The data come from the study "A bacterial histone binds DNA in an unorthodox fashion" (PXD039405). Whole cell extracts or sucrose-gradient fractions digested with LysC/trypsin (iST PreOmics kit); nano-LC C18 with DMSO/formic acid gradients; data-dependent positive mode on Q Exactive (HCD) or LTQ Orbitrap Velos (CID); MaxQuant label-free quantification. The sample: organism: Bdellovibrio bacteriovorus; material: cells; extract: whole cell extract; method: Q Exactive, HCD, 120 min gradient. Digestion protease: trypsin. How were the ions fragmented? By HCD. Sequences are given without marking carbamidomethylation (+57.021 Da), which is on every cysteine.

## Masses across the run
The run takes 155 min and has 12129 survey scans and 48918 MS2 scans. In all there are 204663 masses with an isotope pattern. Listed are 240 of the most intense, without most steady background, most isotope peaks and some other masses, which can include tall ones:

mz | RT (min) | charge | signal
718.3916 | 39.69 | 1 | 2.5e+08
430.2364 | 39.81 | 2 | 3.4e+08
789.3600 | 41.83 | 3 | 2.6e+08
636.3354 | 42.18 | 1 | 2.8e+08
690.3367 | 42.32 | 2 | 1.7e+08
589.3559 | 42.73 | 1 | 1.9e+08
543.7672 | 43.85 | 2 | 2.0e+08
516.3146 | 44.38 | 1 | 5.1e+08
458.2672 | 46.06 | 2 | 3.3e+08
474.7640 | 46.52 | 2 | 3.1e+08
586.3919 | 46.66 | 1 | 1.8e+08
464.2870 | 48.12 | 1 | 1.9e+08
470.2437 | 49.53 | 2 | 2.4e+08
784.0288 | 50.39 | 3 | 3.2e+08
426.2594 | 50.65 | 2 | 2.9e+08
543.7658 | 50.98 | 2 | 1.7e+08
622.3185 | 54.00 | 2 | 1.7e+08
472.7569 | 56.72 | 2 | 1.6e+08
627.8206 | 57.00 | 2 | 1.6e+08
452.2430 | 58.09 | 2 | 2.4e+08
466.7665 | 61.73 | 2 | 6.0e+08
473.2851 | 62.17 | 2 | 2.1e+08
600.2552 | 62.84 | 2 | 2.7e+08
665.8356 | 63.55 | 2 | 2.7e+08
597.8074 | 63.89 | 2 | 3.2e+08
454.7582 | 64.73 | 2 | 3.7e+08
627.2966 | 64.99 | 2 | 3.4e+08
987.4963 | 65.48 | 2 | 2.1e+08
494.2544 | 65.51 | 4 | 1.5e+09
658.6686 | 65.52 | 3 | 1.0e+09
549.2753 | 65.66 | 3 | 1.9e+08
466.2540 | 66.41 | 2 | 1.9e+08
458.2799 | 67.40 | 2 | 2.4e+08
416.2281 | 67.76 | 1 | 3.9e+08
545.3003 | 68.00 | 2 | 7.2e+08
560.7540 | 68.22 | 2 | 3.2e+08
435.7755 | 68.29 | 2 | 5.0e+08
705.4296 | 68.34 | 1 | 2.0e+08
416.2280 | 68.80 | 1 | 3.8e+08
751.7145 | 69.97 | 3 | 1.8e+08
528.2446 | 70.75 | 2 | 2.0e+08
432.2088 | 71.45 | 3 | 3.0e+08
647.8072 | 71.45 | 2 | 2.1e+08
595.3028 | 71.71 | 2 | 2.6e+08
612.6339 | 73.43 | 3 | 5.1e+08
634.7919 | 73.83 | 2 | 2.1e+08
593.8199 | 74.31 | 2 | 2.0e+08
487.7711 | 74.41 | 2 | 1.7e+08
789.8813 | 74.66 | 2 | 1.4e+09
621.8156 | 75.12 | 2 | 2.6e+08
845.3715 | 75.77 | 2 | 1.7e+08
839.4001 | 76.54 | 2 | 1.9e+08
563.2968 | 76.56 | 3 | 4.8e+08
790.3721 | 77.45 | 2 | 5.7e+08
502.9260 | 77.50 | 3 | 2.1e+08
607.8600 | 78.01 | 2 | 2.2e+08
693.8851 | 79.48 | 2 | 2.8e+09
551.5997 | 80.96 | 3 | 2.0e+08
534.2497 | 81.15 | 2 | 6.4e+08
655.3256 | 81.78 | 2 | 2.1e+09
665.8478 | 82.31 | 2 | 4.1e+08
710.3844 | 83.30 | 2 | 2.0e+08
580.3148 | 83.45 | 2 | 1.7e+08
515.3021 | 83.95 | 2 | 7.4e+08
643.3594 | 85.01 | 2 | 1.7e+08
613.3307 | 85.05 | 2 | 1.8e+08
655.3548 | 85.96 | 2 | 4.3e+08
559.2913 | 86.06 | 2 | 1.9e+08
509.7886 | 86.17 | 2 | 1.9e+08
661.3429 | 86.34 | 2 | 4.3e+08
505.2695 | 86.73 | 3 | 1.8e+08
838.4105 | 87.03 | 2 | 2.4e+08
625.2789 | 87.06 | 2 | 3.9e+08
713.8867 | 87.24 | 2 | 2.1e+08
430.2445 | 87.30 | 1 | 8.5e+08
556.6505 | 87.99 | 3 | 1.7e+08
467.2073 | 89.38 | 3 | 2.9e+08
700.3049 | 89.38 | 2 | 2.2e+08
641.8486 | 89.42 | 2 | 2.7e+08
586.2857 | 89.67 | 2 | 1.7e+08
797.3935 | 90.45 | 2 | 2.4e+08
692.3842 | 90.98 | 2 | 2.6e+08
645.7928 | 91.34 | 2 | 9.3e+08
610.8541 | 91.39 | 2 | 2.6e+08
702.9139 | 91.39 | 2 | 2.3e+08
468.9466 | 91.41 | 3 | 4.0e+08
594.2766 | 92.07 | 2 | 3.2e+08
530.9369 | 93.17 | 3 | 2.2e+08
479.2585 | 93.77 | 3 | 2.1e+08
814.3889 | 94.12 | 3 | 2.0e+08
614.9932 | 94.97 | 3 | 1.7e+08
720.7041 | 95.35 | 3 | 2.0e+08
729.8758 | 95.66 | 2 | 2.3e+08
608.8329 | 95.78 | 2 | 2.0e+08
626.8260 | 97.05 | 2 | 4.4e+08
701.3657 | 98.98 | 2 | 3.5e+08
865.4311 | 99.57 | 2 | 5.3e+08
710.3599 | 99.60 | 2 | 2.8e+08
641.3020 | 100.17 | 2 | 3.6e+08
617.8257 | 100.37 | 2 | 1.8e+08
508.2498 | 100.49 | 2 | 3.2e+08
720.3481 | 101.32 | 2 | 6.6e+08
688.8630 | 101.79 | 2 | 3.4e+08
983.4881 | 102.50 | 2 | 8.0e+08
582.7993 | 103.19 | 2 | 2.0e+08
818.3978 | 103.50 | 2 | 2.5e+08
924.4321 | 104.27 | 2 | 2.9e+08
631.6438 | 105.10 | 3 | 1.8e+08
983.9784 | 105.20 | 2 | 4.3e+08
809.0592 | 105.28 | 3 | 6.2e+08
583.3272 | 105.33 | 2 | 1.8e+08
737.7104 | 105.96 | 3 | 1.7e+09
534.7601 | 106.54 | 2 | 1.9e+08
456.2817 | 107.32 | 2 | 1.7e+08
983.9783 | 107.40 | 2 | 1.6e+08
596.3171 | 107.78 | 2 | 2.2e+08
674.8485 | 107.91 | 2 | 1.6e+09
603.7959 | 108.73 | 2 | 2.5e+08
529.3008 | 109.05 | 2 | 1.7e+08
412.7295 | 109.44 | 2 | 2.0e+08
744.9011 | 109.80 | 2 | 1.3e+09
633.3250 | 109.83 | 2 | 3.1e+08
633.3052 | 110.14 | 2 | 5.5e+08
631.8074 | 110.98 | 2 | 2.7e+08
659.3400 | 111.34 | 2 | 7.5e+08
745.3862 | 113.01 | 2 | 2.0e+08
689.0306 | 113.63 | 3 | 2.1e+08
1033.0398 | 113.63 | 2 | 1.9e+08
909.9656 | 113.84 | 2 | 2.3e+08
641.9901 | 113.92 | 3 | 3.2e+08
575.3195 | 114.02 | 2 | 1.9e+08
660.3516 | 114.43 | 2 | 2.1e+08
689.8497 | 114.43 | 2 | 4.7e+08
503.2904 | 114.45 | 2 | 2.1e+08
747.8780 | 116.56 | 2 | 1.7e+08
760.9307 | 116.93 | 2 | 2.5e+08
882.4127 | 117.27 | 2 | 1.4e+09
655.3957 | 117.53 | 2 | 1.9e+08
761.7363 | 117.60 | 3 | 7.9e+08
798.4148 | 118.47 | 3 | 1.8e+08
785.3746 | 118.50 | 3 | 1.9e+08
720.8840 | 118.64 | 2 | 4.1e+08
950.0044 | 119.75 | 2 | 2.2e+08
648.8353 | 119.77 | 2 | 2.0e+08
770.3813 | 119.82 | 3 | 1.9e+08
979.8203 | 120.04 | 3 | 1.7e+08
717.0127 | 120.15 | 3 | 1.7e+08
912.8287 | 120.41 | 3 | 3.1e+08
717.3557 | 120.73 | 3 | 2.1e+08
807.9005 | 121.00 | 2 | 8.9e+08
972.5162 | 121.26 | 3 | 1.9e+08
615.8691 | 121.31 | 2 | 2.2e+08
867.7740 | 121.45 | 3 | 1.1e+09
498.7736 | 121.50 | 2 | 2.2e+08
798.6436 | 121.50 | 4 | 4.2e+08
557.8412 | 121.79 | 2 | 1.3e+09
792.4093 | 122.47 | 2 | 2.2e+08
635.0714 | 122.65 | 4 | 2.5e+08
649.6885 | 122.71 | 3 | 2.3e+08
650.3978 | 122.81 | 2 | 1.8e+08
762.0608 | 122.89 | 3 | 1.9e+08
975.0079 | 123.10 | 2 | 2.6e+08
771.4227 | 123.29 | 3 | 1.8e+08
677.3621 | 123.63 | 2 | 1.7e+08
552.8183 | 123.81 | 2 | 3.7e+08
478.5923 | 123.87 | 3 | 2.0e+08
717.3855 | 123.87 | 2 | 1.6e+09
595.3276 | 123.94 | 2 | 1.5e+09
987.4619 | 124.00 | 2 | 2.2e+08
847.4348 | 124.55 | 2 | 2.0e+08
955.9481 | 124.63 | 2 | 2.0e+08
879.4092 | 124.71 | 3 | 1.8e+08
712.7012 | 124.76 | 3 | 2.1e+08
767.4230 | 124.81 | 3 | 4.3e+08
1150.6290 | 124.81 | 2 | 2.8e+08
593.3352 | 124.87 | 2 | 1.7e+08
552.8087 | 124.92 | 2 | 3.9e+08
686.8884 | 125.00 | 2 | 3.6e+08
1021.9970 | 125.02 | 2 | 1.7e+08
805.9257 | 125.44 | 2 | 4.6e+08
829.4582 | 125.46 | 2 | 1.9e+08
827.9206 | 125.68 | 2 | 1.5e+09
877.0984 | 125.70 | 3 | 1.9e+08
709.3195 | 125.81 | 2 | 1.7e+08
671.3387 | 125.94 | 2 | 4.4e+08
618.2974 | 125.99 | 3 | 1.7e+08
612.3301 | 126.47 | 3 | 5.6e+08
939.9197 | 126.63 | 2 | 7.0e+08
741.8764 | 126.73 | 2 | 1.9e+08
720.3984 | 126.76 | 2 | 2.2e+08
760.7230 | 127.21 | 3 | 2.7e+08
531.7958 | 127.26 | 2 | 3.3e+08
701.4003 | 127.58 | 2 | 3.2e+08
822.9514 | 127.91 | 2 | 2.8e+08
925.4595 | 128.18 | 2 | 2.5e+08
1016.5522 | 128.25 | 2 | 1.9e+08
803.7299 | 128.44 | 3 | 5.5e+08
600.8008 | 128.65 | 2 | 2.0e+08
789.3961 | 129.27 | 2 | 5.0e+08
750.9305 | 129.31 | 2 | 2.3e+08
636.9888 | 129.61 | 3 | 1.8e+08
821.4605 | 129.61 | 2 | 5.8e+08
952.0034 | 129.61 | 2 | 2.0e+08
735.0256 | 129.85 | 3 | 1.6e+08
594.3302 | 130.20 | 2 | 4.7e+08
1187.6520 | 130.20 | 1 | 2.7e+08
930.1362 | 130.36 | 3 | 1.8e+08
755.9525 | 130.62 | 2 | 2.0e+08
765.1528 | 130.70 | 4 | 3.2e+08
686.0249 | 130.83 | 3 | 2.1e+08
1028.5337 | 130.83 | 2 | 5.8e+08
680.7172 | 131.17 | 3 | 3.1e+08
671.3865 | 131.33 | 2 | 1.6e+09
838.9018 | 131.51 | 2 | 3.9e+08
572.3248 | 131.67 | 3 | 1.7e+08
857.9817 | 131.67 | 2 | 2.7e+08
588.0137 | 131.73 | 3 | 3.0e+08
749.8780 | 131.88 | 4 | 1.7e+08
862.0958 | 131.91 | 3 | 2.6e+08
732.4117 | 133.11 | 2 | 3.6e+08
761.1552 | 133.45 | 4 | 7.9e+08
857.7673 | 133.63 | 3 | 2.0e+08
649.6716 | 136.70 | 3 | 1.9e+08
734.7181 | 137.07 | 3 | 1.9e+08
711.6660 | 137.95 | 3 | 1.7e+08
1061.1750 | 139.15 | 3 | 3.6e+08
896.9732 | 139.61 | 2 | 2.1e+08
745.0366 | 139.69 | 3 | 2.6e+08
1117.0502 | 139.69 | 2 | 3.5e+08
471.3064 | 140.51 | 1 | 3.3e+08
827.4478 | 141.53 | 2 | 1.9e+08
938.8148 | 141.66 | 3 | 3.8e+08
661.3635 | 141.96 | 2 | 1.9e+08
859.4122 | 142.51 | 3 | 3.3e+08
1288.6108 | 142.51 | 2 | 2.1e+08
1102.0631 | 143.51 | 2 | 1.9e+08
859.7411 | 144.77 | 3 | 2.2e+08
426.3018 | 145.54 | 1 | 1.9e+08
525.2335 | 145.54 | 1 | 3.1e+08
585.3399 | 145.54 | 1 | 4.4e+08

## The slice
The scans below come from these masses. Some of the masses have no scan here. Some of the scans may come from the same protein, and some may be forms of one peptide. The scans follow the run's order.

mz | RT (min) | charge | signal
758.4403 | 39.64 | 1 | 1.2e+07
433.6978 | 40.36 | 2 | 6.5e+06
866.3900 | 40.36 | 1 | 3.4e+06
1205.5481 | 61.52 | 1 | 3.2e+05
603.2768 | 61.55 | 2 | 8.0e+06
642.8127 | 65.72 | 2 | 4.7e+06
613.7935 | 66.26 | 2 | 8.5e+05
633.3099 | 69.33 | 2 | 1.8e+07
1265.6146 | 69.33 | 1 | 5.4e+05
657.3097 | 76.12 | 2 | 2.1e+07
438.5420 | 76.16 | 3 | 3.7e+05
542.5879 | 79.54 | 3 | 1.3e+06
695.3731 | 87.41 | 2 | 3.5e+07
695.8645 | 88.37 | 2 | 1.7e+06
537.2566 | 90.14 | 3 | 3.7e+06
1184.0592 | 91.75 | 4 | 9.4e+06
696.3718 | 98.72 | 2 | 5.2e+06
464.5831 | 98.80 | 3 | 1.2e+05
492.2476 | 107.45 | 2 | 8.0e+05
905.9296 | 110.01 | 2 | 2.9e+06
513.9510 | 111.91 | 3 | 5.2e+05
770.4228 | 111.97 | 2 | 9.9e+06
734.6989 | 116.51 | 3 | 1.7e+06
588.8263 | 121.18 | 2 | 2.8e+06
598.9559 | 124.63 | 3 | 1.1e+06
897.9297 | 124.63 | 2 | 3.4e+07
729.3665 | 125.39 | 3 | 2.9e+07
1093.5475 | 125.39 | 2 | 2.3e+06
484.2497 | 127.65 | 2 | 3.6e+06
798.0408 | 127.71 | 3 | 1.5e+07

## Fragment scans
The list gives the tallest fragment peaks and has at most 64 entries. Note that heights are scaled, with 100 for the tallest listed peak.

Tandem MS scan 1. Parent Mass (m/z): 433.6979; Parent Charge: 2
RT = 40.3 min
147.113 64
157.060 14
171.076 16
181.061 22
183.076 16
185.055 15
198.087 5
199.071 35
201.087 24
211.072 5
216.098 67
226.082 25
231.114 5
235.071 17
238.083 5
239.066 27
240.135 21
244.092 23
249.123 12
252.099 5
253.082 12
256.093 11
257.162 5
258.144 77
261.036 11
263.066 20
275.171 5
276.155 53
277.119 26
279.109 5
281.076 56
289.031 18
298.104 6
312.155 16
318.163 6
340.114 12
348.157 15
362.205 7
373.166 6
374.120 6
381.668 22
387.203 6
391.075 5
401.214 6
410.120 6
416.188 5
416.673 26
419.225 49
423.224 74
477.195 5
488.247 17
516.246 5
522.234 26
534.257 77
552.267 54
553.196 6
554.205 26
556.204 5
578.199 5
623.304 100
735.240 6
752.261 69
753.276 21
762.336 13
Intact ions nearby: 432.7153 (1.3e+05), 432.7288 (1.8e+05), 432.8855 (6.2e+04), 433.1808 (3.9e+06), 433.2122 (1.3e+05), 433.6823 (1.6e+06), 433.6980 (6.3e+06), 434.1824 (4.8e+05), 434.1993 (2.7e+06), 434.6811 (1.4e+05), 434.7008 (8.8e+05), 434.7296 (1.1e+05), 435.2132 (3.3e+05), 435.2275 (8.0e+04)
Peptide: NEAEFEK (0.99)
From: DUF4375 domain-containing protein (Bd1651, Q6MMH9)
Fragment matches: 147.113 -> y1 | 276.155 -> y2 | 423.224 -> y3 | 552.267 -> y4 | 623.304 -> y5 | 312.155 -> y5^2 | 244.092 -> b2 | 258.144 -> y2-H2O | 534.257 -> y4-H2O | 226.082 -> b2-H2O | 298.104 -> b3-NH3 | 216.098 -> a2 | 183.076 -> int. EA-H2O | 201.087 -> int. EA | 249.123 -> int. EF-CO | 277.119 -> int. EF | 348.157 -> int. AEF | 477.195 -> int. EAEF

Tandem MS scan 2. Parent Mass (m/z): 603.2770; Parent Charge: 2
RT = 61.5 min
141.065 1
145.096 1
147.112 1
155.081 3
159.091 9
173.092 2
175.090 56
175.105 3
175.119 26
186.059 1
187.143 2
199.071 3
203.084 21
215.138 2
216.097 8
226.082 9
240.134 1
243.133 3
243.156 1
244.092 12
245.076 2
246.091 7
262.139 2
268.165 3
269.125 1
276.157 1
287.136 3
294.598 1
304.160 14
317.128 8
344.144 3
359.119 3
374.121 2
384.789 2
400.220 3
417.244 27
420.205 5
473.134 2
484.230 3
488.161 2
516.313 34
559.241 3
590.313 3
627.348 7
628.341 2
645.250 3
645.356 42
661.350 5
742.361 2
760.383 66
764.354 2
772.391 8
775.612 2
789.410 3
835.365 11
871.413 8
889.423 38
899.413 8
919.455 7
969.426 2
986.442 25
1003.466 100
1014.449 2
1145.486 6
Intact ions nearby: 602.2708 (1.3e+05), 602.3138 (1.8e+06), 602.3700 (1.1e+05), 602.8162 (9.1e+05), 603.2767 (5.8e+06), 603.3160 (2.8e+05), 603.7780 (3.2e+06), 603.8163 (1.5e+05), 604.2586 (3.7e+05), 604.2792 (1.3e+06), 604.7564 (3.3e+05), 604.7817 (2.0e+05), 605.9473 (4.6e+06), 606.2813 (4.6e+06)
Peptide: AMNEDEVIER (0.99)
From: DUF4375 domain-containing protein (Bd1651, Q6MMH9)
Fragment matches: 175.119 -> y1 | 304.160 -> y2 | 417.244 -> y3 | 516.313 -> y4 | 645.356 -> y5 | 760.383 -> y6 | 889.423 -> y7 | 1003.466 -> y8 | 203.084 -> b2 | 317.128 -> b3 | 287.136 -> y2-NH3 | 400.220 -> y3-NH3 | 627.348 -> y5-H2O | 871.413 -> y7-H2O | 986.442 -> y8-NH3 | 559.241 -> y9-NH3^2 | 175.090 -> a2 | 215.138 -> int. IE-CO | 216.097 -> int. NE-CO | 226.082 -> int. NE-H2O | 243.133 -> int. IE | 244.092 -> int. NE | 245.076 -> int. ED | 246.091 -> int. MN | 344.144 -> int. DEV | 359.119 -> int. NED | 374.121 -> int. EDE | 488.161 -> int. NEDE

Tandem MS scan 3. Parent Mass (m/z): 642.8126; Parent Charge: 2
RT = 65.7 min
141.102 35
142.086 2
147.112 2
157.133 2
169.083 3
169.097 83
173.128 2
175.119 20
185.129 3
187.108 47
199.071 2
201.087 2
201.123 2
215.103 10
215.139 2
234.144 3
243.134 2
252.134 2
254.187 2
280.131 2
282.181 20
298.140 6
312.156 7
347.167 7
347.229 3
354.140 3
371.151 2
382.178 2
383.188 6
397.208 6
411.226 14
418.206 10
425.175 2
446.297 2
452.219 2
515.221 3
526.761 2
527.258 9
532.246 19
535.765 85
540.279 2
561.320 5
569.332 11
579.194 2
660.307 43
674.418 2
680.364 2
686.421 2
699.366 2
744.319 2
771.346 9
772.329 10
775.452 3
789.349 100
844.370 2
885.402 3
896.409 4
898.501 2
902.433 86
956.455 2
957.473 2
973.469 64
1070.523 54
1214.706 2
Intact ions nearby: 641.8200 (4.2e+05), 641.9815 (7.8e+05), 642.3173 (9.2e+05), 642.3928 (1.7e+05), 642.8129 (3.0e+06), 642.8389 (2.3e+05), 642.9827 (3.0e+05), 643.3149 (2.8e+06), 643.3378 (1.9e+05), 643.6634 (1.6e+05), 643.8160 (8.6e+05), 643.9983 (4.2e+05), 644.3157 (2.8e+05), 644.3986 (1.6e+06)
Peptide: DVPAIEQNAGDR (0.99)
From: Transporter (Bd2546, Q6MK65)
Fragment matches: 175.119 -> y1 | 347.167 -> y3 | 418.206 -> y4 | 532.246 -> y5 | 660.307 -> y6 | 789.349 -> y7 | 902.433 -> y8 | 973.469 -> y9 | 1070.523 -> y10 | 535.765 -> y10^2 | 215.103 -> b2 | 312.156 -> b3 | 515.221 -> y5-NH3 | 771.346 -> y7-H2O | 772.329 -> y7-NH3 | 885.402 -> y8-NH3 | 526.761 -> y10-H2O^2 | 187.108 -> a2 | 141.102 -> int. PA-CO | 157.133 -> int. AI-CO | 169.097 -> int. PA | 185.129 -> int. AI | 215.139 -> int. IE-CO | 243.134 -> int. IE | 282.181 -> int. PAI | 411.226 -> int. PAIE

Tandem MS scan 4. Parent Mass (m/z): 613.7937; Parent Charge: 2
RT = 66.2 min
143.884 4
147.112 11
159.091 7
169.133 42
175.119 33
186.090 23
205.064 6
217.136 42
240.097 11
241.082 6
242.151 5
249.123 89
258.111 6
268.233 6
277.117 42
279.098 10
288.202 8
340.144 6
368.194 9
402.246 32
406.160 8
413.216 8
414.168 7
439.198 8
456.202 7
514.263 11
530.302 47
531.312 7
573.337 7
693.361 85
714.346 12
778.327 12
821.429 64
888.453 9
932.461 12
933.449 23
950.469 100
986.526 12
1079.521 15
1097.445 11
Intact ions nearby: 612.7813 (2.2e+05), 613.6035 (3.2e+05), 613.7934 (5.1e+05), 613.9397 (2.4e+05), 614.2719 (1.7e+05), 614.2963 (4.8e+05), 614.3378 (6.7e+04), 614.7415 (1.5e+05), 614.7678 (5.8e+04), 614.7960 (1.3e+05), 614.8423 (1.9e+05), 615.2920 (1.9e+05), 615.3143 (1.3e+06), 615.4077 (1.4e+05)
Peptide: FEEQYQNLR (0.99)
From: DUF4375 domain-containing protein (Bd1651, Q6MMH9)
Fragment matches: 175.119 -> y1 | 288.202 -> y2 | 402.246 -> y3 | 530.302 -> y4 | 693.361 -> y5 | 821.429 -> y6 | 950.469 -> y7 | 1079.521 -> y8 | 277.117 -> b2 | 406.160 -> b3 | 932.461 -> y7-H2O | 933.449 -> y7-NH3 | 249.123 -> a2

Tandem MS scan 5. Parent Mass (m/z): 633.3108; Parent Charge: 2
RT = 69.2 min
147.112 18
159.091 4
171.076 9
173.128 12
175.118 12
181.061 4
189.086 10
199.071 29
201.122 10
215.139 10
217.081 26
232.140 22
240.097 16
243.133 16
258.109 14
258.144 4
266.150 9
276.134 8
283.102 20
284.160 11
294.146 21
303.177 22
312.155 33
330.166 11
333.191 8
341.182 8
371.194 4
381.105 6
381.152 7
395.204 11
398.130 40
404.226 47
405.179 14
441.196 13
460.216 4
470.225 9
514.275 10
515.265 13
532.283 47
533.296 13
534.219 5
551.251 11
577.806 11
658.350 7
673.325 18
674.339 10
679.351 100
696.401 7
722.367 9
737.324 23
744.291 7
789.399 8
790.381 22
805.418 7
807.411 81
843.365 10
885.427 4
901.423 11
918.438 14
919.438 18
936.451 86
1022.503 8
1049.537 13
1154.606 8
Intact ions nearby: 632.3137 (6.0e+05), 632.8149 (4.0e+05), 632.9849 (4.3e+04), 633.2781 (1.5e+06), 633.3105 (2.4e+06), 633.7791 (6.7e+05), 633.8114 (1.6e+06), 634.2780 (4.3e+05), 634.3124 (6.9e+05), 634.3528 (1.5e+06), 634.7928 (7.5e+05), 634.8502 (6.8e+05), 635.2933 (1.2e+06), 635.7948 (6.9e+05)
Peptide: ESIEQFQTAGR (0.99)
From: Glutamyl-tRNA amidotransferase (Bd0240, Q6MR59)
Fragment matches: 175.118 -> y1 | 232.140 -> y2 | 303.177 -> y3 | 404.226 -> y4 | 532.283 -> y5 | 679.351 -> y6 | 807.411 -> y7 | 936.451 -> y8 | 1049.537 -> y9 | 217.081 -> b2 | 330.166 -> b3 | 514.275 -> y5-H2O | 789.399 -> y7-H2O | 790.381 -> y7-NH3 | 395.204 -> y7-H2O^2 | 918.438 -> y8-H2O | 460.216 -> y8-NH3^2 | 199.071 -> b2-H2O | 312.155 -> b3-H2O | 441.196 -> b4-H2O | 189.086 -> a2 | 173.128 -> int. SI-CO | 201.122 -> int. SI | 215.139 -> int. IE-CO | 240.097 -> int. EQ-H2O | 243.133 -> int. IE | 258.109 -> int. EQ | 276.134 -> int. QF | 371.194 -> int. IEQ | 405.179 -> int. EQF

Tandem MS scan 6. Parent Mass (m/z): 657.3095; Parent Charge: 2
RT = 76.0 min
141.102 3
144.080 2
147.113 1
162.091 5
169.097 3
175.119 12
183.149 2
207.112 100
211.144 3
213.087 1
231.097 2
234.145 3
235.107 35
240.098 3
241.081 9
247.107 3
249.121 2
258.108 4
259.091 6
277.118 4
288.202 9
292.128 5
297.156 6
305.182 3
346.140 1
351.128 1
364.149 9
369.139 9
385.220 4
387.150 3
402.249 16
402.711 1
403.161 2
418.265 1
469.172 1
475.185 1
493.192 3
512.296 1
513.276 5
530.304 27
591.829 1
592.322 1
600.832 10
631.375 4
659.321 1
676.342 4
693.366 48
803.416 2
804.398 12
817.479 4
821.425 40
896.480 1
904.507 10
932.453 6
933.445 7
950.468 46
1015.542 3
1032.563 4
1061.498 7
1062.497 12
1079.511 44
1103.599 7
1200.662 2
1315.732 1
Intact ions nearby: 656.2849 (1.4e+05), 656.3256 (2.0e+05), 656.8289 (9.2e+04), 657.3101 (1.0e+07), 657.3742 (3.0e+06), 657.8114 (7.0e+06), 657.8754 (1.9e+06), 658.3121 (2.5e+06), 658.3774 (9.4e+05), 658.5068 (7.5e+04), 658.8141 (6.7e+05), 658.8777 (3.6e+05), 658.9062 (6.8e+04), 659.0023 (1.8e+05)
Compared with scan 4, the neutral mass is about 87.03 Da heavier. Shared peaks include scan 4's y1, y2, y3, y4, y5, y6, y7 and y8. Moved by the same mass: scan 4's b2 to 364.149 (b3 here), b3 to 493.192 (b4 here).
Peptide: SFEEQYQNLR (0.99)
From: DUF4375 domain-containing protein (Bd1651, Q6MMH9)
Fragment matches: 175.119 -> y1 | 288.202 -> y2 | 402.249 -> y3 | 530.304 -> y4 | 693.366 -> y5 | 821.425 -> y6 | 950.468 -> y7 | 1079.511 -> y8 | 235.107 -> b2 | 364.149 -> b3 | 493.192 -> b4 | 385.220 -> y3-NH3 | 512.296 -> y4-H2O | 513.276 -> y4-NH3 | 676.342 -> y5-NH3 | 804.398 -> y6-NH3 | 932.453 -> y7-H2O | 933.445 -> y7-NH3 | 1061.498 -> y8-H2O | 346.140 -> b3-H2O | 475.185 -> b4-H2O | 207.112 -> a2 | 231.097 -> int. EE-CO | 240.098 -> int. EQ-H2O | 241.081 -> int. EE-H2O | 249.121 -> int. FE-CO | 258.108 -> int. EQ | 259.091 -> int. EE | 277.118 -> int. FE | 292.128 -> int. QY | 369.139 -> int. EEQ-H2O | 387.150 -> int. EEQ
Further peaks fit a co-eluting peptide: IPAQSSVVNLASK (2+, m/z 657.37): 147.113 -> y1 | 211.144 -> b2 | 234.145 -> y2 | 305.182 -> y3 | 418.265 -> y4 | 631.375 -> y6 | 817.479 -> y8 | 896.480 -> b9 | 904.507 -> y9 | 1032.563 -> y10 | 1103.599 -> y11 | 1200.662 -> y12

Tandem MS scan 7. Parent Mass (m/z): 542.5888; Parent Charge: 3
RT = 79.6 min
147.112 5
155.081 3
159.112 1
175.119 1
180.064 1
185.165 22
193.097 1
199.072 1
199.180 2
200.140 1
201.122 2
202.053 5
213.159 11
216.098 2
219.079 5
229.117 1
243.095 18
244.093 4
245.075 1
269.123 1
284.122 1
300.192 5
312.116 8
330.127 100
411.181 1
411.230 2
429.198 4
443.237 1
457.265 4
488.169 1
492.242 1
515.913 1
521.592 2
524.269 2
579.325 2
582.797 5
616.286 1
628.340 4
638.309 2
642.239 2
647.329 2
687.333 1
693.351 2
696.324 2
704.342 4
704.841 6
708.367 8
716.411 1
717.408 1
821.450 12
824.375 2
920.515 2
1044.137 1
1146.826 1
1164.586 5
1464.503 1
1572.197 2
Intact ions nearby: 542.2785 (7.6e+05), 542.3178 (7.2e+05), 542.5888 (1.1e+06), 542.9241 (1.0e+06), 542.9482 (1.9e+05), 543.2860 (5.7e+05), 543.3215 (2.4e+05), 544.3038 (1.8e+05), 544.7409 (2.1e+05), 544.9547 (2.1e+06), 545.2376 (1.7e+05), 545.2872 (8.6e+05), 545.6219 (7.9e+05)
Peptide: AM(+15.99)NEDEVIERFEK (0.99)
From: DUF4375 domain-containing protein (Bd1651, Q6MMH9)
Fragment matches: 147.112 -> y1 | 579.325 -> y4 | 708.367 -> y5 | 821.450 -> y6 | 411.230 -> y6^2 | 920.515 -> y7 | 1164.586 -> y9 | 582.797 -> y9^2 | 704.342 -> y11^2 | 219.079 -> b2 | 638.309 -> y10-H2O^2 | 155.081 -> b2-CH4SO | 269.123 -> b3-CH4SO | 642.239 -> b6-CH4SO | 704.841 -> y11^2 iso1

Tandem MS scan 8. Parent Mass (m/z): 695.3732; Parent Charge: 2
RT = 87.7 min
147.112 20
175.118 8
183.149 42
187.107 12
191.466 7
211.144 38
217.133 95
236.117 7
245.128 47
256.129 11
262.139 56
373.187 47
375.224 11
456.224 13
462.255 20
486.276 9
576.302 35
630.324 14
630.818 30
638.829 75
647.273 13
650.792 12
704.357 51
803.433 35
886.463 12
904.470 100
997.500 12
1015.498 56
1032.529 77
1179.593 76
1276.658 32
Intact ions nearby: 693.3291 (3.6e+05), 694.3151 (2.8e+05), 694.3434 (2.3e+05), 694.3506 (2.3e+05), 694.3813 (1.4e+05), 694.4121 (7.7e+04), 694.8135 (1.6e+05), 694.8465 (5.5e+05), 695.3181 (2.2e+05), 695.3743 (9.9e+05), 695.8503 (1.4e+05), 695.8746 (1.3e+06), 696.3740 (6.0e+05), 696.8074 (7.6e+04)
Peptide: IPFQTVQNSIDK (0.99)
From: DUF4375 domain-containing protein (Bd1651, Q6MMH9)
Fragment matches: 147.112 -> y1 | 262.139 -> y2 | 375.224 -> y3 | 462.255 -> y4 | 576.302 -> y5 | 704.357 -> y6 | 803.433 -> y7 | 904.470 -> y8 | 1032.529 -> y9 | 1179.593 -> y10 | 1276.658 -> y11 | 638.829 -> y11^2 | 211.144 -> b2 | 486.276 -> b4 | 886.463 -> y8-H2O | 1015.498 -> y9-NH3 | 630.324 -> y11-NH3^2 | 997.500 -> b9-H2O | 183.149 -> a2 | 217.133 -> int. PF-CO | 245.128 -> int. PF | 373.187 -> int. PFQ

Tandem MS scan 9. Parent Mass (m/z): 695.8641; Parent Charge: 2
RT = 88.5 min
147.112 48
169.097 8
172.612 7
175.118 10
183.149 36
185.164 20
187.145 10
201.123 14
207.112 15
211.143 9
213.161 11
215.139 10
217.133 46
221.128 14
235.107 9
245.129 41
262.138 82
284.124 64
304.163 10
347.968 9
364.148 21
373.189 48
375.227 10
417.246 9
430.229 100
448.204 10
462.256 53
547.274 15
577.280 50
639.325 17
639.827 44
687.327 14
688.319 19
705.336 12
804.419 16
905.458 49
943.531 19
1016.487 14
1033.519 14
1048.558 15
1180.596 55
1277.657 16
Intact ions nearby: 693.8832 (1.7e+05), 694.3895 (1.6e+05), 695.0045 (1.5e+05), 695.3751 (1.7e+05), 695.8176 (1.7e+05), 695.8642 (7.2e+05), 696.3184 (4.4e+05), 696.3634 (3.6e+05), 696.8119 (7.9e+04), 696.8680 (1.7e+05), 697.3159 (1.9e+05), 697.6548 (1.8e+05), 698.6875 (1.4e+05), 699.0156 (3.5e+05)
Compared with scan 8, the neutral mass is about 0.98 Da heavier. Shared peaks include scan 8's b2, y1, y2, y3 and y4. Shifted by that mass: that scan's y5 to 577.280, y6 to 705.336, y7 to 804.419, y8 to 905.458, y9 to 1033.519.
Peptide: IPFQTVQN(+0.98)SIDK (0.98)
From: DUF4375 domain-containing protein (Bd1651, Q6MMH9)
Fragment matches: 147.112 -> y1 | 262.138 -> y2 | 375.227 -> y3 | 462.256 -> y4 | 577.280 -> y5 | 705.336 -> y6 | 804.419 -> y7 | 905.458 -> y8 | 1033.519 -> y9 | 1180.596 -> y10 | 1277.657 -> y11 | 639.325 -> y11^2 | 211.143 -> b2 | 1016.487 -> b9 | 687.327 -> y6-H2O | 688.319 -> y6-NH3 | 183.149 -> a2 | 201.123 -> int. TV | 217.133 -> int. PF-CO | 245.129 -> int. PF | 373.189 -> int. PFQ

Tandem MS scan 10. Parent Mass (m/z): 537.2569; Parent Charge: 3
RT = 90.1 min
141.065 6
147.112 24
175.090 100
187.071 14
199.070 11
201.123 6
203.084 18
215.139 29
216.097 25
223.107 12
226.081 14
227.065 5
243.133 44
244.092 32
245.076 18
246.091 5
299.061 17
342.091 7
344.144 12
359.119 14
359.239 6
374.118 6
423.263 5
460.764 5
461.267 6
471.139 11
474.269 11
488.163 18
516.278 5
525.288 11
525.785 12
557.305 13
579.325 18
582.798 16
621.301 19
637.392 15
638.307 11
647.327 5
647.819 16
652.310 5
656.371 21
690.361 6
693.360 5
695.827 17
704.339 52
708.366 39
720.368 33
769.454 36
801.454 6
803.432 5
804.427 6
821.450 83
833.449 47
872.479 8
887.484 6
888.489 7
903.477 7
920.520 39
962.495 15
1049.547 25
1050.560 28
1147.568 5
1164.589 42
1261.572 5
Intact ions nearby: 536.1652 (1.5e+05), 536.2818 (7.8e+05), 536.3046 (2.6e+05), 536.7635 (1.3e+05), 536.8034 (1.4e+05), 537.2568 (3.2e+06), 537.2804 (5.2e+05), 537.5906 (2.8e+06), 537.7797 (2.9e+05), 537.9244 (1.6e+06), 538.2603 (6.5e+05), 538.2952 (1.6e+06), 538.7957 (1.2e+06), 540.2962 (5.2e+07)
Against scan 7, the neutral mass is about 16.00 Da lighter. Shared peaks include that scan's y1, y4, y5, y6, y7, y9, y9^2 and y11^2. Shifted by that mass: that scan's b2 to 203.084.
Peptide: AMNEDEVIERFEK (0.99)
From: DUF4375 domain-containing protein (Bd1651, Q6MMH9)
Fragment matches: 147.112 -> y1 | 579.325 -> y4 | 708.366 -> y5 | 821.450 -> y6 | 920.520 -> y7 | 460.764 -> y7^2 | 525.288 -> y8^2 | 1164.589 -> y9 | 582.798 -> y9^2 | 647.327 -> y10^2 | 704.339 -> y11^2 | 203.084 -> b2 | 690.361 -> y5-H2O | 803.432 -> y6-H2O | 804.427 -> y6-NH3 | 516.278 -> y8-H2O^2 | 1147.568 -> y9-NH3 | 638.307 -> y10-H2O^2 | 695.827 -> y11-NH3^2 | 175.090 -> a2 | 215.139 -> int. IE-CO | 216.097 -> int. NE-CO | 226.081 -> int. NE-H2O | 227.065 -> int. ED-H2O | 243.133 -> int. IE | 244.092 -> int. NE | 245.076 -> int. ED | 246.091 -> int. MN | 344.144 -> int. DEV | 359.119 -> int. NED | 374.118 -> int. EDE | 488.163 -> int. NEDE | 525.785 -> y8^2 iso1

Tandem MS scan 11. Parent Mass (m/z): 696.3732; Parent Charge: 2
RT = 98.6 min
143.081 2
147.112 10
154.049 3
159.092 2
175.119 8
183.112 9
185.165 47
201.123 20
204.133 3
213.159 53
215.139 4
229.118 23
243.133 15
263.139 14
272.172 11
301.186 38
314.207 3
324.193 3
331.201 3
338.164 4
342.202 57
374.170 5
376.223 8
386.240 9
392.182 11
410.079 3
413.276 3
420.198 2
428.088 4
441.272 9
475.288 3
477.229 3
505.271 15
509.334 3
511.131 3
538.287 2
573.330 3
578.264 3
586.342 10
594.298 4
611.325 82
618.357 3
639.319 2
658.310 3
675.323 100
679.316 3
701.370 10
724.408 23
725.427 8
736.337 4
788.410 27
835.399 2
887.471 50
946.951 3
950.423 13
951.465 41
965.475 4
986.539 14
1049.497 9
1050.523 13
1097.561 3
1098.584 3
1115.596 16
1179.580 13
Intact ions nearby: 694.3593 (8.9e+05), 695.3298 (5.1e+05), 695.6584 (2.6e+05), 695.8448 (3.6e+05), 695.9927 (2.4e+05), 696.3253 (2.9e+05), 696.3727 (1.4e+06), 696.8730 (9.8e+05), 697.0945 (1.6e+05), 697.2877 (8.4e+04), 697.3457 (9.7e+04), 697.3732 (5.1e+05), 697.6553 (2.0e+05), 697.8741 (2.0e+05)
Peptide: VLEVYLPAQM(+15.99)GR (0.99)
From: Glutamyl-tRNA amidotransferase (Bd0240, Q6MR59)
Fragment matches: 175.119 -> y1 | 578.264 -> y5 | 675.323 -> y6 | 338.164 -> y6^2 | 788.410 -> y7 | 951.465 -> y8 | 1050.523 -> y9 | 1179.580 -> y10 | 213.159 -> b2 | 342.202 -> b3 | 441.272 -> b4 | 611.325 -> y6-CH4SO | 724.408 -> y7-CH4SO | 887.471 -> y8-CH4SO | 986.539 -> y9-CH4SO | 324.193 -> b3-H2O | 185.165 -> a2 | 314.207 -> a3 | 413.276 -> a4 | 201.123 -> int. EV-CO | 215.139 -> int. LE-CO | 229.118 -> int. EV | 243.133 -> int. LE | 263.139 -> int. VY | 374.170 -> int. EVY-H2O | 376.223 -> int. VYL | 392.182 -> int. EVY

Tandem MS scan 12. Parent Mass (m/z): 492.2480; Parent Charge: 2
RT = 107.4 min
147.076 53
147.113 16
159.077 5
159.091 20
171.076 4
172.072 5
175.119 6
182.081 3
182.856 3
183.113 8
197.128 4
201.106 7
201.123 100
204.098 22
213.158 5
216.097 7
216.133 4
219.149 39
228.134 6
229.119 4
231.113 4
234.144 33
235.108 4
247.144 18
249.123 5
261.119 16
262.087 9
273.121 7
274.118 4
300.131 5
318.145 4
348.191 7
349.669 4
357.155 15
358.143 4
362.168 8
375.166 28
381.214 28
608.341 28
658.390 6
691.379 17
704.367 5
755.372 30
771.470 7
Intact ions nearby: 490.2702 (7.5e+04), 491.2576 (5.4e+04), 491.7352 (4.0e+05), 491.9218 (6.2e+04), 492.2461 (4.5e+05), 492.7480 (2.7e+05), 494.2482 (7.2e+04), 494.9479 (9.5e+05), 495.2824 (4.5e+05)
Peptide: DLM(+15.99)NLFSK (0.98)
From: Transporter (Bd2546, Q6MK65)
Fragment matches: 147.113 -> y1 | 234.144 -> y2 | 381.214 -> y3 | 608.341 -> y5 | 755.372 -> y6 | 229.119 -> b2 | 216.133 -> y2-H2O | 691.379 -> y6-CH4SO | 358.143 -> b3-H2O | 201.123 -> a2 | 228.134 -> int. NL | 235.108 -> int. FS | 262.087 -> int. M(+15.99)N | 348.191 -> int. LFS

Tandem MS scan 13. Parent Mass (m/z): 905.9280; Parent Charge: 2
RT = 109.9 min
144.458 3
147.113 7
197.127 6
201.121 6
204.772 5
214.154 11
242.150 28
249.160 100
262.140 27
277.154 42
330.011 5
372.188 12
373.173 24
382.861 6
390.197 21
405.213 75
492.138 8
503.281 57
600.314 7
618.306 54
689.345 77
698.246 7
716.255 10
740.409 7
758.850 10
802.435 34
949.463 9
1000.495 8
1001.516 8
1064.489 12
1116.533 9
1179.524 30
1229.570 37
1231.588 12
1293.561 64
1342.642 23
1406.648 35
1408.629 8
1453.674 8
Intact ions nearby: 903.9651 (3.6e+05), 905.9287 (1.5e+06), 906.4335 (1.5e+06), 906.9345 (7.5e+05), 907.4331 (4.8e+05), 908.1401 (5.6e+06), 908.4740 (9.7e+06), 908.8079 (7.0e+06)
Peptide: YLQINDDM(+15.99)IADLQDK (0.99)
From: DUF4375 domain-containing protein (Bd1651, Q6MMH9)
Fragment matches: 147.113 -> y1 | 262.140 -> y2 | 390.197 -> y3 | 503.281 -> y4 | 618.306 -> y5 | 689.345 -> y6 | 802.435 -> y7 | 949.463 -> y8 | 1064.489 -> y9 | 1179.524 -> y10 | 1293.561 -> y11 | 1406.648 -> y12 | 277.154 -> b2 | 405.213 -> b3 | 372.188 -> y3-H2O | 373.173 -> y3-NH3 | 1000.495 -> y9-CH4SO | 1229.570 -> y11-CH4SO | 1342.642 -> y12-CH4SO | 758.850 -> y13-H2O^2 | 249.160 -> a2 | 214.154 -> int. LQ-CO | 242.150 -> int. LQ | 492.138 -> int. NDDM(+15.99)

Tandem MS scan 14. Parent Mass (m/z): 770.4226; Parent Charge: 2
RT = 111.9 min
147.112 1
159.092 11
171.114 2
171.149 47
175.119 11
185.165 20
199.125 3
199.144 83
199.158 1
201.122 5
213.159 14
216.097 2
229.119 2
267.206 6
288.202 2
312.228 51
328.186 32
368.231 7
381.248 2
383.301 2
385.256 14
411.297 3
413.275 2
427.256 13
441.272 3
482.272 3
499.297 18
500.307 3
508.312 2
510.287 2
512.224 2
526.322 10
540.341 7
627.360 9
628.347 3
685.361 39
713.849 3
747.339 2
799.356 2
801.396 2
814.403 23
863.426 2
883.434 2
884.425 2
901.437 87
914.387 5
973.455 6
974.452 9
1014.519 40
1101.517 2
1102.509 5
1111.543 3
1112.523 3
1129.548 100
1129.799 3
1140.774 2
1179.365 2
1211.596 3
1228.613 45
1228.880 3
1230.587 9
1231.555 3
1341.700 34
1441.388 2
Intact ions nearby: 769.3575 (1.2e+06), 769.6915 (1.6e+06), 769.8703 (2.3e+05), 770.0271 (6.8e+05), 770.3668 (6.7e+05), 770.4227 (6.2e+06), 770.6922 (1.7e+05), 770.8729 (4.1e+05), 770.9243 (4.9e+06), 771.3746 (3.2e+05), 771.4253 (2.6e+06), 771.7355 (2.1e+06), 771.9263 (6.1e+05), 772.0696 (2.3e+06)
Peptide: VVLVDISEGENPIR (0.99)
From: Transporter (Bd2546, Q6MK65)
Fragment matches: 175.119 -> y1 | 288.202 -> y2 | 385.256 -> y3 | 499.297 -> y4 | 685.361 -> y6 | 814.403 -> y7 | 901.437 -> y8 | 1014.519 -> y9 | 1129.548 -> y10 | 1228.613 -> y11 | 1341.700 -> y12 | 199.144 -> b2 | 312.228 -> b3 | 411.297 -> b4 | 526.322 -> b5 | 368.231 -> y3-NH3 | 482.272 -> y4-NH3 | 1111.543 -> y10-H2O | 1112.523 -> y10-NH3 | 1211.596 -> y11-NH3 | 508.312 -> b5-H2O | 171.149 -> a2 | 383.301 -> a4 | 185.165 -> int. VL-CO | 201.122 -> int. IS | 213.159 -> int. VL | 229.119 -> int. DI | 328.186 -> int. LVD | 427.256 -> int. VLVD | 441.272 -> int. LVDI

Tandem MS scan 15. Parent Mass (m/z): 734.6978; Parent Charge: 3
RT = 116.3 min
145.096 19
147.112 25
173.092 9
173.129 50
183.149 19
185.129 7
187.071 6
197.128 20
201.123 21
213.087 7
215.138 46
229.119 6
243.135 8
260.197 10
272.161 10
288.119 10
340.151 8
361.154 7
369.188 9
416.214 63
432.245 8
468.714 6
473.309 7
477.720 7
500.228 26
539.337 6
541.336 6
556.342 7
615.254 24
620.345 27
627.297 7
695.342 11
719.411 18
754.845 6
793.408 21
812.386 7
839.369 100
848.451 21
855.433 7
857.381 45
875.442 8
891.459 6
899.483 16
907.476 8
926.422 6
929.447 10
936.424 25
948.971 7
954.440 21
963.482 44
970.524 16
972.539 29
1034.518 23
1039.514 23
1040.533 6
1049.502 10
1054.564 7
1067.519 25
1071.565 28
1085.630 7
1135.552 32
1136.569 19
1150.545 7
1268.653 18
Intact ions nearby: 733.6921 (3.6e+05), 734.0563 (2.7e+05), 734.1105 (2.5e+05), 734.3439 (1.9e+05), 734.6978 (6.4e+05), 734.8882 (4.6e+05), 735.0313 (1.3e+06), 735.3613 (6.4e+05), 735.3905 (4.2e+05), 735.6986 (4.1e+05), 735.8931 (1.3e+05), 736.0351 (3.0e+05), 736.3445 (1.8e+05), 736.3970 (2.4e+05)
Peptide: EIDMRPDPITADEVM(+15.99)NVIK (0.99)
From: Glutamyl-tRNA amidotransferase (Bd0240, Q6MR59)
Fragment matches: 147.112 -> y1 | 260.197 -> y2 | 473.309 -> y4 | 620.345 -> y5 | 719.411 -> y6 | 848.451 -> y7 | 963.482 -> y8 | 1034.518 -> y9 | 243.135 -> b2 | 857.381 -> b7 | 954.440 -> b8 | 477.720 -> b8^2 | 1067.519 -> b9 | 556.342 -> y5-CH4SO | 416.214 -> y7-NH3^2 | 899.483 -> y8-CH4SO | 970.524 -> y9-CH4SO | 1071.565 -> y10-CH4SO | 340.151 -> b3-H2O | 627.297 -> b5-H2O | 839.369 -> b7-H2O | 936.424 -> b8-H2O | 468.714 -> b8-H2O^2 | 1049.502 -> b9-H2O | 1150.545 -> b10-H2O | 215.138 -> a2 | 145.096 -> int. TA-CO | 173.092 -> int. TA | 187.071 -> int. AD | 201.123 -> int. ID-CO | 213.087 -> int. PD | 229.119 -> int. ID | 288.119 -> int. TAD | 361.154 -> int. VM(+15.99)N | 369.188 -> int. RPD | 500.228 -> int. DMRP

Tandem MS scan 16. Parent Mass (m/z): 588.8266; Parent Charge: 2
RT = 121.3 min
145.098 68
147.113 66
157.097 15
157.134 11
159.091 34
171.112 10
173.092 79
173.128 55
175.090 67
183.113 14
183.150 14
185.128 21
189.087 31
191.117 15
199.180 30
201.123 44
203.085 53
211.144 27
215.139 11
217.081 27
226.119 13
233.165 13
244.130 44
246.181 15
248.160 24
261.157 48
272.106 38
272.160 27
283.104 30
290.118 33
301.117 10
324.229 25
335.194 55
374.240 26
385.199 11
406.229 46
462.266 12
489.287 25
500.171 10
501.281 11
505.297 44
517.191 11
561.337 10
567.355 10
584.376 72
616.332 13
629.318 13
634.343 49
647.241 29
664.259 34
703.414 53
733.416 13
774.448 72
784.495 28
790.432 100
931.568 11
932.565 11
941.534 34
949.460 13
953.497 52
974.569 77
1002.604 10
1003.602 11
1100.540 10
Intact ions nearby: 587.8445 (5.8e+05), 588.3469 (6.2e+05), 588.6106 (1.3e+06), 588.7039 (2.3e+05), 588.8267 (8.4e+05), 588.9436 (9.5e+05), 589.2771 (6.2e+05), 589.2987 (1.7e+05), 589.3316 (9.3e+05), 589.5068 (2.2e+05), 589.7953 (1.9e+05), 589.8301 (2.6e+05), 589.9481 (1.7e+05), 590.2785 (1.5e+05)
Peptide: AMSLAITGWVK (0.99)
From: Transporter (Bd2546, Q6MK65)
Fragment matches: 147.113 -> y1 | 246.181 -> y2 | 489.287 -> y4 | 703.414 -> y6 | 774.448 -> y7 | 974.569 -> y9 | 203.085 -> b2 | 290.118 -> b3 | 272.106 -> b3-H2O | 175.090 -> a2 | 272.160 -> int. SLA | 159.091 -> Imm-W
Further peaks fit a co-eluting peptide: SEEGNFFYGVEVASTK (3+, m/z 588.61): 217.081 -> b2 | 248.160 -> y2 | 335.194 -> y3 | 406.229 -> y4 | 505.297 -> y5 | 517.191 -> b5 | 634.343 -> y6 | 664.259 -> b6 | 790.432 -> y8 | 953.497 -> y9

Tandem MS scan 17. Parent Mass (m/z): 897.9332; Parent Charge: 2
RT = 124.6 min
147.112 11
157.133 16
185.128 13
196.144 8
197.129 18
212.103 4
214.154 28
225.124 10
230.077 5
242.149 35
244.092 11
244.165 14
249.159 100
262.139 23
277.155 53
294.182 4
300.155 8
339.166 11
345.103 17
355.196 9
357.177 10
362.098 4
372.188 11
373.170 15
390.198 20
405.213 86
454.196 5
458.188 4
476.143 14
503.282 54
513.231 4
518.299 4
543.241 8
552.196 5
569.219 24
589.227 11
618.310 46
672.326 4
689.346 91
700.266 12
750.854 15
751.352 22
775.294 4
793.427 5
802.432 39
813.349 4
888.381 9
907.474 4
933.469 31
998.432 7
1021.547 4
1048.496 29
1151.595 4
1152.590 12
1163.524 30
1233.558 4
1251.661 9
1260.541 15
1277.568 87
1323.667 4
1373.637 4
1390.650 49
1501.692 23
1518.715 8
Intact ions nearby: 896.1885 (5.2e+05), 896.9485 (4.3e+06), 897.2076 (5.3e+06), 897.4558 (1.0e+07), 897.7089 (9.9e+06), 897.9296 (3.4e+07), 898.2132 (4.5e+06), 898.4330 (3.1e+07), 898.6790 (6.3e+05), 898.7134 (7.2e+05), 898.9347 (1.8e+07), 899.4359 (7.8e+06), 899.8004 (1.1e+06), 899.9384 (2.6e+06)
Compared with scan 13, this peptide measures about 15.99 Da lighter. Shared peaks include scan 13's b3, y1, y2, y3, y4, y5, y6 and y7. Moved by the same mass: that scan's y8 to 933.469, y9 to 1048.496, y10 to 1163.524, y11 to 1277.568, y12 to 1390.650.
Peptide: YLQINDDMIADLQDK (0.99)
From: DUF4375 domain-containing protein (Bd1651, Q6MMH9)
Fragment matches: 147.112 -> y1 | 262.139 -> y2 | 390.198 -> y3 | 503.282 -> y4 | 618.310 -> y5 | 689.346 -> y6 | 802.432 -> y7 | 933.469 -> y8 | 1048.496 -> y9 | 1163.524 -> y10 | 1277.568 -> y11 | 1390.650 -> y12 | 1518.715 -> y13 | 277.155 -> b2 | 405.213 -> b3 | 518.299 -> b4 | 372.188 -> y3-H2O | 373.170 -> y3-NH3 | 672.326 -> y6-NH3 | 1260.541 -> y11-NH3 | 1501.692 -> y13-NH3 | 750.854 -> y13-H2O^2 | 751.352 -> y13-NH3^2 | 249.159 -> a2 | 157.133 -> int. IA-CO | 185.128 -> int. IA | 214.154 -> int. LQ-CO | 230.077 -> int. ND | 242.149 -> int. LQ | 244.092 -> int. QD | 300.155 -> int. IAD | 345.103 -> int. NDD | 357.177 -> int. DLQ | 458.188 -> int. INDD | 476.143 -> int. NDDM

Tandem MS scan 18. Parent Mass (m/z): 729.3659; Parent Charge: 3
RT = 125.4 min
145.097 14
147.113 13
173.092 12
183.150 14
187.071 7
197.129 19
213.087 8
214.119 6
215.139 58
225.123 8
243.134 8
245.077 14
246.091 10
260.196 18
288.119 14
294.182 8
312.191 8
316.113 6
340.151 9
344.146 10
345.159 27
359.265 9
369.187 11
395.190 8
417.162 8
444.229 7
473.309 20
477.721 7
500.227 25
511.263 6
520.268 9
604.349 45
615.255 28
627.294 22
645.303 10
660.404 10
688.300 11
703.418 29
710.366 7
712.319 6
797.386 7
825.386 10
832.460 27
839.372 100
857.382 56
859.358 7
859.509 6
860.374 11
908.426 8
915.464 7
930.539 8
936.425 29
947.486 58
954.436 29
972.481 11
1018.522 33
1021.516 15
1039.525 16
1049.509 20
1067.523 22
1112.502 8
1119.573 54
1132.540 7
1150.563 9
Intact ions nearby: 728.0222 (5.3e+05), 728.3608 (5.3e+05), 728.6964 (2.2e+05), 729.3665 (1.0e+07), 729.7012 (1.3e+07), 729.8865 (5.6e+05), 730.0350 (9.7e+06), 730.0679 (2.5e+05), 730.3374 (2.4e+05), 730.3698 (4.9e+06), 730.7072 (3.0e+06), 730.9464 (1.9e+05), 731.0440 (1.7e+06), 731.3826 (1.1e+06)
Compared with scan 15, the neutral mass is about 16.00 Da lighter. Shared peaks include that scan's b2, b7, b8, b8^2, b9, y1, y2 and y4. Moved by the same mass: that scan's y5 to 604.349, y6 to 703.418, y7 to 832.460, y8 to 947.486, y9 to 1018.522.
Peptide: EIDMRPDPITADEVMNVIK (0.99)
From: Glutamyl-tRNA amidotransferase (Bd0240, Q6MR59)
Fragment matches: 147.113 -> y1 | 260.196 -> y2 | 359.265 -> y3 | 473.309 -> y4 | 604.349 -> y5 | 703.418 -> y6 | 832.460 -> y7 | 947.486 -> y8 | 1018.522 -> y9 | 1119.573 -> y10 | 972.481 -> y17^2 | 243.134 -> b2 | 645.303 -> b5 | 857.382 -> b7 | 954.436 -> b8 | 477.721 -> b8^2 | 1067.523 -> b9 | 225.123 -> b2-H2O | 340.151 -> b3-H2O | 627.294 -> b5-H2O | 839.372 -> b7-H2O | 936.425 -> b8-H2O | 1049.509 -> b9-H2O | 1150.563 -> b10-H2O | 215.139 -> a2 | 1039.525 -> a9 | 145.097 -> int. TA-CO | 173.092 -> int. TA | 187.071 -> int. AD | 213.087 -> int. PD | 214.119 -> int. NV | 245.077 -> int. DE | 246.091 -> int. MN | 288.119 -> int. TAD | 294.182 -> int. PIT-H2O | 312.191 -> int. PIT | 316.113 -> int. ADE | 344.146 -> int. DEV | 345.159 -> int. VMN | 369.187 -> int. RPD | 417.162 -> int. TADE | 444.229 -> int. VMNV | 500.227 -> int. DMRP

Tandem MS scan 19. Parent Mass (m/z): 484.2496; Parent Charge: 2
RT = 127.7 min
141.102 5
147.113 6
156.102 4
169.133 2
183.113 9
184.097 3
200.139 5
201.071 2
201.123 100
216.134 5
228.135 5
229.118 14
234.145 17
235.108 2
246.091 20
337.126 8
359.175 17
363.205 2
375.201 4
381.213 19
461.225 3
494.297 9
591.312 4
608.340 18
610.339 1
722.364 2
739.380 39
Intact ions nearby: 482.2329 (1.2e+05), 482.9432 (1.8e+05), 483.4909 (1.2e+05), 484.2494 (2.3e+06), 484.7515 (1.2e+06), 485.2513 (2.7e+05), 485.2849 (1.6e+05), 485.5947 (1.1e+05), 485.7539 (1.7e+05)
Relative to scan 12, the neutral mass is about 16.00 Da lighter. Recurring here: scan 12's b2, y1, y2, y3 and y5. Shifted by that mass: that scan's y6 to 739.380.
Peptide: DLMNLFSK (0.99)
From: Transporter (Bd2546, Q6MK65)
Fragment matches: 147.113 -> y1 | 234.145 -> y2 | 381.213 -> y3 | 494.297 -> y4 | 608.340 -> y5 | 739.380 -> y6 | 229.118 -> b2 | 216.134 -> y2-H2O | 363.205 -> y3-H2O | 591.312 -> y5-NH3 | 201.123 -> a2 | 200.139 -> int. NL-CO | 228.135 -> int. NL | 235.108 -> int. FS | 246.091 -> int. MN | 359.175 -> int. LMN | 375.201 -> int. NLF

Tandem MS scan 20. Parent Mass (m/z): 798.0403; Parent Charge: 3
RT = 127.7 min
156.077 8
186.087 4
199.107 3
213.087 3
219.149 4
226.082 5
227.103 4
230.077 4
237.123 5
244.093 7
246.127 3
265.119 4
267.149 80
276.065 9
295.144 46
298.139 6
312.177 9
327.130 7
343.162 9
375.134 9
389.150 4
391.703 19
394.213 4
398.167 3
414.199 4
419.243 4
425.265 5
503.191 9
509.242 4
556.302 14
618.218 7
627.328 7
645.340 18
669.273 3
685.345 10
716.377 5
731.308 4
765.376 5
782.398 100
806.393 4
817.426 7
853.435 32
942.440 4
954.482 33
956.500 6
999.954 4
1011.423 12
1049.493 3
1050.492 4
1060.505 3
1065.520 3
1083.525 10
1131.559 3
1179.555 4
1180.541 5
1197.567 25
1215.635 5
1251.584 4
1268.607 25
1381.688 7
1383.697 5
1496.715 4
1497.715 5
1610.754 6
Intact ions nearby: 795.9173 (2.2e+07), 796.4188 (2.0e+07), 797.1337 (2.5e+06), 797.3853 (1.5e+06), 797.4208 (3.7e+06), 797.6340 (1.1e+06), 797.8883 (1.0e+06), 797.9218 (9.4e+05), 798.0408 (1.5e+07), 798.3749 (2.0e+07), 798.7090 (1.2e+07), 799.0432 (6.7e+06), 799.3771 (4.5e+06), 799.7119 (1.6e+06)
Peptide: FFVDCLNDLANETAPEMIRH (0.99)
From: DUF4375 domain-containing protein (Bd1651, Q6MMH9)
Fragment matches: 156.077 -> y1 | 312.177 -> y2 | 425.265 -> y3 | 556.302 -> y4 | 685.345 -> y5 | 782.398 -> y6 | 391.703 -> y6^2 | 853.435 -> y7 | 954.482 -> y8 | 1083.525 -> y9 | 1197.567 -> y10 | 1268.607 -> y11 | 1381.688 -> y12 | 1496.715 -> y13 | 1610.754 -> y14 | 942.440 -> y16^2 | 999.954 -> y17^2 | 1049.493 -> y18^2 | 295.144 -> b2 | 394.213 -> b3 | 509.242 -> b4 | 669.273 -> b5 | 1011.423 -> b8 | 765.376 -> y6-NH3 | 1065.520 -> y9-H2O | 1179.555 -> y10-H2O | 1180.541 -> y10-NH3 | 1251.584 -> y11-NH3 | 267.149 -> a2 | 186.087 -> int. AN | 199.107 -> int. PE-CO | 226.082 -> int. NE-H2O | 227.103 -> int. PE | 230.077 -> int. ND | 244.093 -> int. NE | 276.065 -> int. DC | 298.139 -> int. APE | 343.162 -> int. LND | 375.134 -> int. VDC | 389.150 -> int. DCL | 414.199 -> int. NDLA | 503.191 -> int. DCLN | 627.328 -> int. PEMIR | 1497.715 -> y13 iso1

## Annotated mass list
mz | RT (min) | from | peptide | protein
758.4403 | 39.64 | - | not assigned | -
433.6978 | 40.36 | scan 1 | NEAEFEK | DUF4375 domain-containing protein (Q6MMH9)
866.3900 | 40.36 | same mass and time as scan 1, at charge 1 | NEAEFEK | DUF4375 domain-containing protein (Q6MMH9)
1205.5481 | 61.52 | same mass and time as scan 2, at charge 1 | AMNEDEVIER | DUF4375 domain-containing protein (Q6MMH9)
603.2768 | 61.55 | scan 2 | AMNEDEVIER | DUF4375 domain-containing protein (Q6MMH9)
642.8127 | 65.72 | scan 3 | DVPAIEQNAGDR | Transporter (Q6MK65)
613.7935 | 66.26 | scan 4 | FEEQYQNLR | DUF4375 domain-containing protein (Q6MMH9)
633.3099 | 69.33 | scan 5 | ESIEQFQTAGR | Glutamyl-tRNA amidotransferase (Q6MR59)
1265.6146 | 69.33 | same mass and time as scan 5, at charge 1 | ESIEQFQTAGR | Glutamyl-tRNA amidotransferase (Q6MR59)
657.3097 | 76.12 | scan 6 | SFEEQYQNLR | DUF4375 domain-containing protein (Q6MMH9)
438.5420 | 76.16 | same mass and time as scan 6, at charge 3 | SFEEQYQNLR | DUF4375 domain-containing protein (Q6MMH9)
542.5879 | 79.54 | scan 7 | AM(+15.99)NEDEVIERFEK | DUF4375 domain-containing protein (Q6MMH9)
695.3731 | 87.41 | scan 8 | IPFQTVQNSIDK | DUF4375 domain-containing protein (Q6MMH9)
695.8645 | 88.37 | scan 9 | IPFQTVQN(+0.98)SIDK | DUF4375 domain-containing protein (Q6MMH9)
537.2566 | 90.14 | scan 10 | AMNEDEVIERFEK | DUF4375 domain-containing protein (Q6MMH9)
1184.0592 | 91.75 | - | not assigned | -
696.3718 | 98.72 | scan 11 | VLEVYLPAQM(+15.99)GR | Glutamyl-tRNA amidotransferase (Q6MR59)
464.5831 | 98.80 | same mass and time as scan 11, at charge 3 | VLEVYLPAQM(+15.99)GR | Glutamyl-tRNA amidotransferase (Q6MR59)
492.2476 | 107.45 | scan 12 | DLM(+15.99)NLFSK | Transporter (Q6MK65)
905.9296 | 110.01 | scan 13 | YLQINDDM(+15.99)IADLQDK | DUF4375 domain-containing protein (Q6MMH9)
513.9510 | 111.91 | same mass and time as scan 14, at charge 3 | VVLVDISEGENPIR | Transporter (Q6MK65)
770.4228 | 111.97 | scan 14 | VVLVDISEGENPIR | Transporter (Q6MK65)
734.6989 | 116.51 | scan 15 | EIDMRPDPITADEVM(+15.99)NVIK | Glutamyl-tRNA amidotransferase (Q6MR59)
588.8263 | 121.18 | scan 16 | AMSLAITGWVK | Transporter (Q6MK65)
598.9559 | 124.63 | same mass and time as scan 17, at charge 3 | YLQINDDMIADLQDK | DUF4375 domain-containing protein (Q6MMH9)
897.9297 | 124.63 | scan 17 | YLQINDDMIADLQDK | DUF4375 domain-containing protein (Q6MMH9)
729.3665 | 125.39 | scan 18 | EIDMRPDPITADEVMNVIK | Glutamyl-tRNA amidotransferase (Q6MR59)
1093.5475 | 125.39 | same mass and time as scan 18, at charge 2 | EIDMRPDPITADEVMNVIK | Glutamyl-tRNA amidotransferase (Q6MR59)
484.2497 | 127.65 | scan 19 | DLMNLFSK | Transporter (Q6MK65)
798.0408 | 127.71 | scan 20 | FFVDCLNDLANETAPEMIRH | DUF4375 domain-containing protein (Q6MMH9)

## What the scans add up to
- Scans 1, 2, 4, 6, 7, 8, 9, 10, 13, 17 and 20: 8 peptides of DUF4375 domain-containing protein (Bd1651, Q6MMH9). These scans cover residues 4-15, 68-112 and 153-172 of its 172 residues.
- Scans 3, 12, 14, 16 and 19: 4 peptides of Transporter (Bd2546, Q6MK65). These scans cover residues 127-134, 144-157, 169-180 and 213-223 of its 232 residues.
- Scans 5, 11, 15 and 18: 3 peptides of Glutamyl-tRNA amidotransferase (Bd0240, Q6MR59). These scans cover residues 37-55, 63-73 and 86-97 of its 148 residues.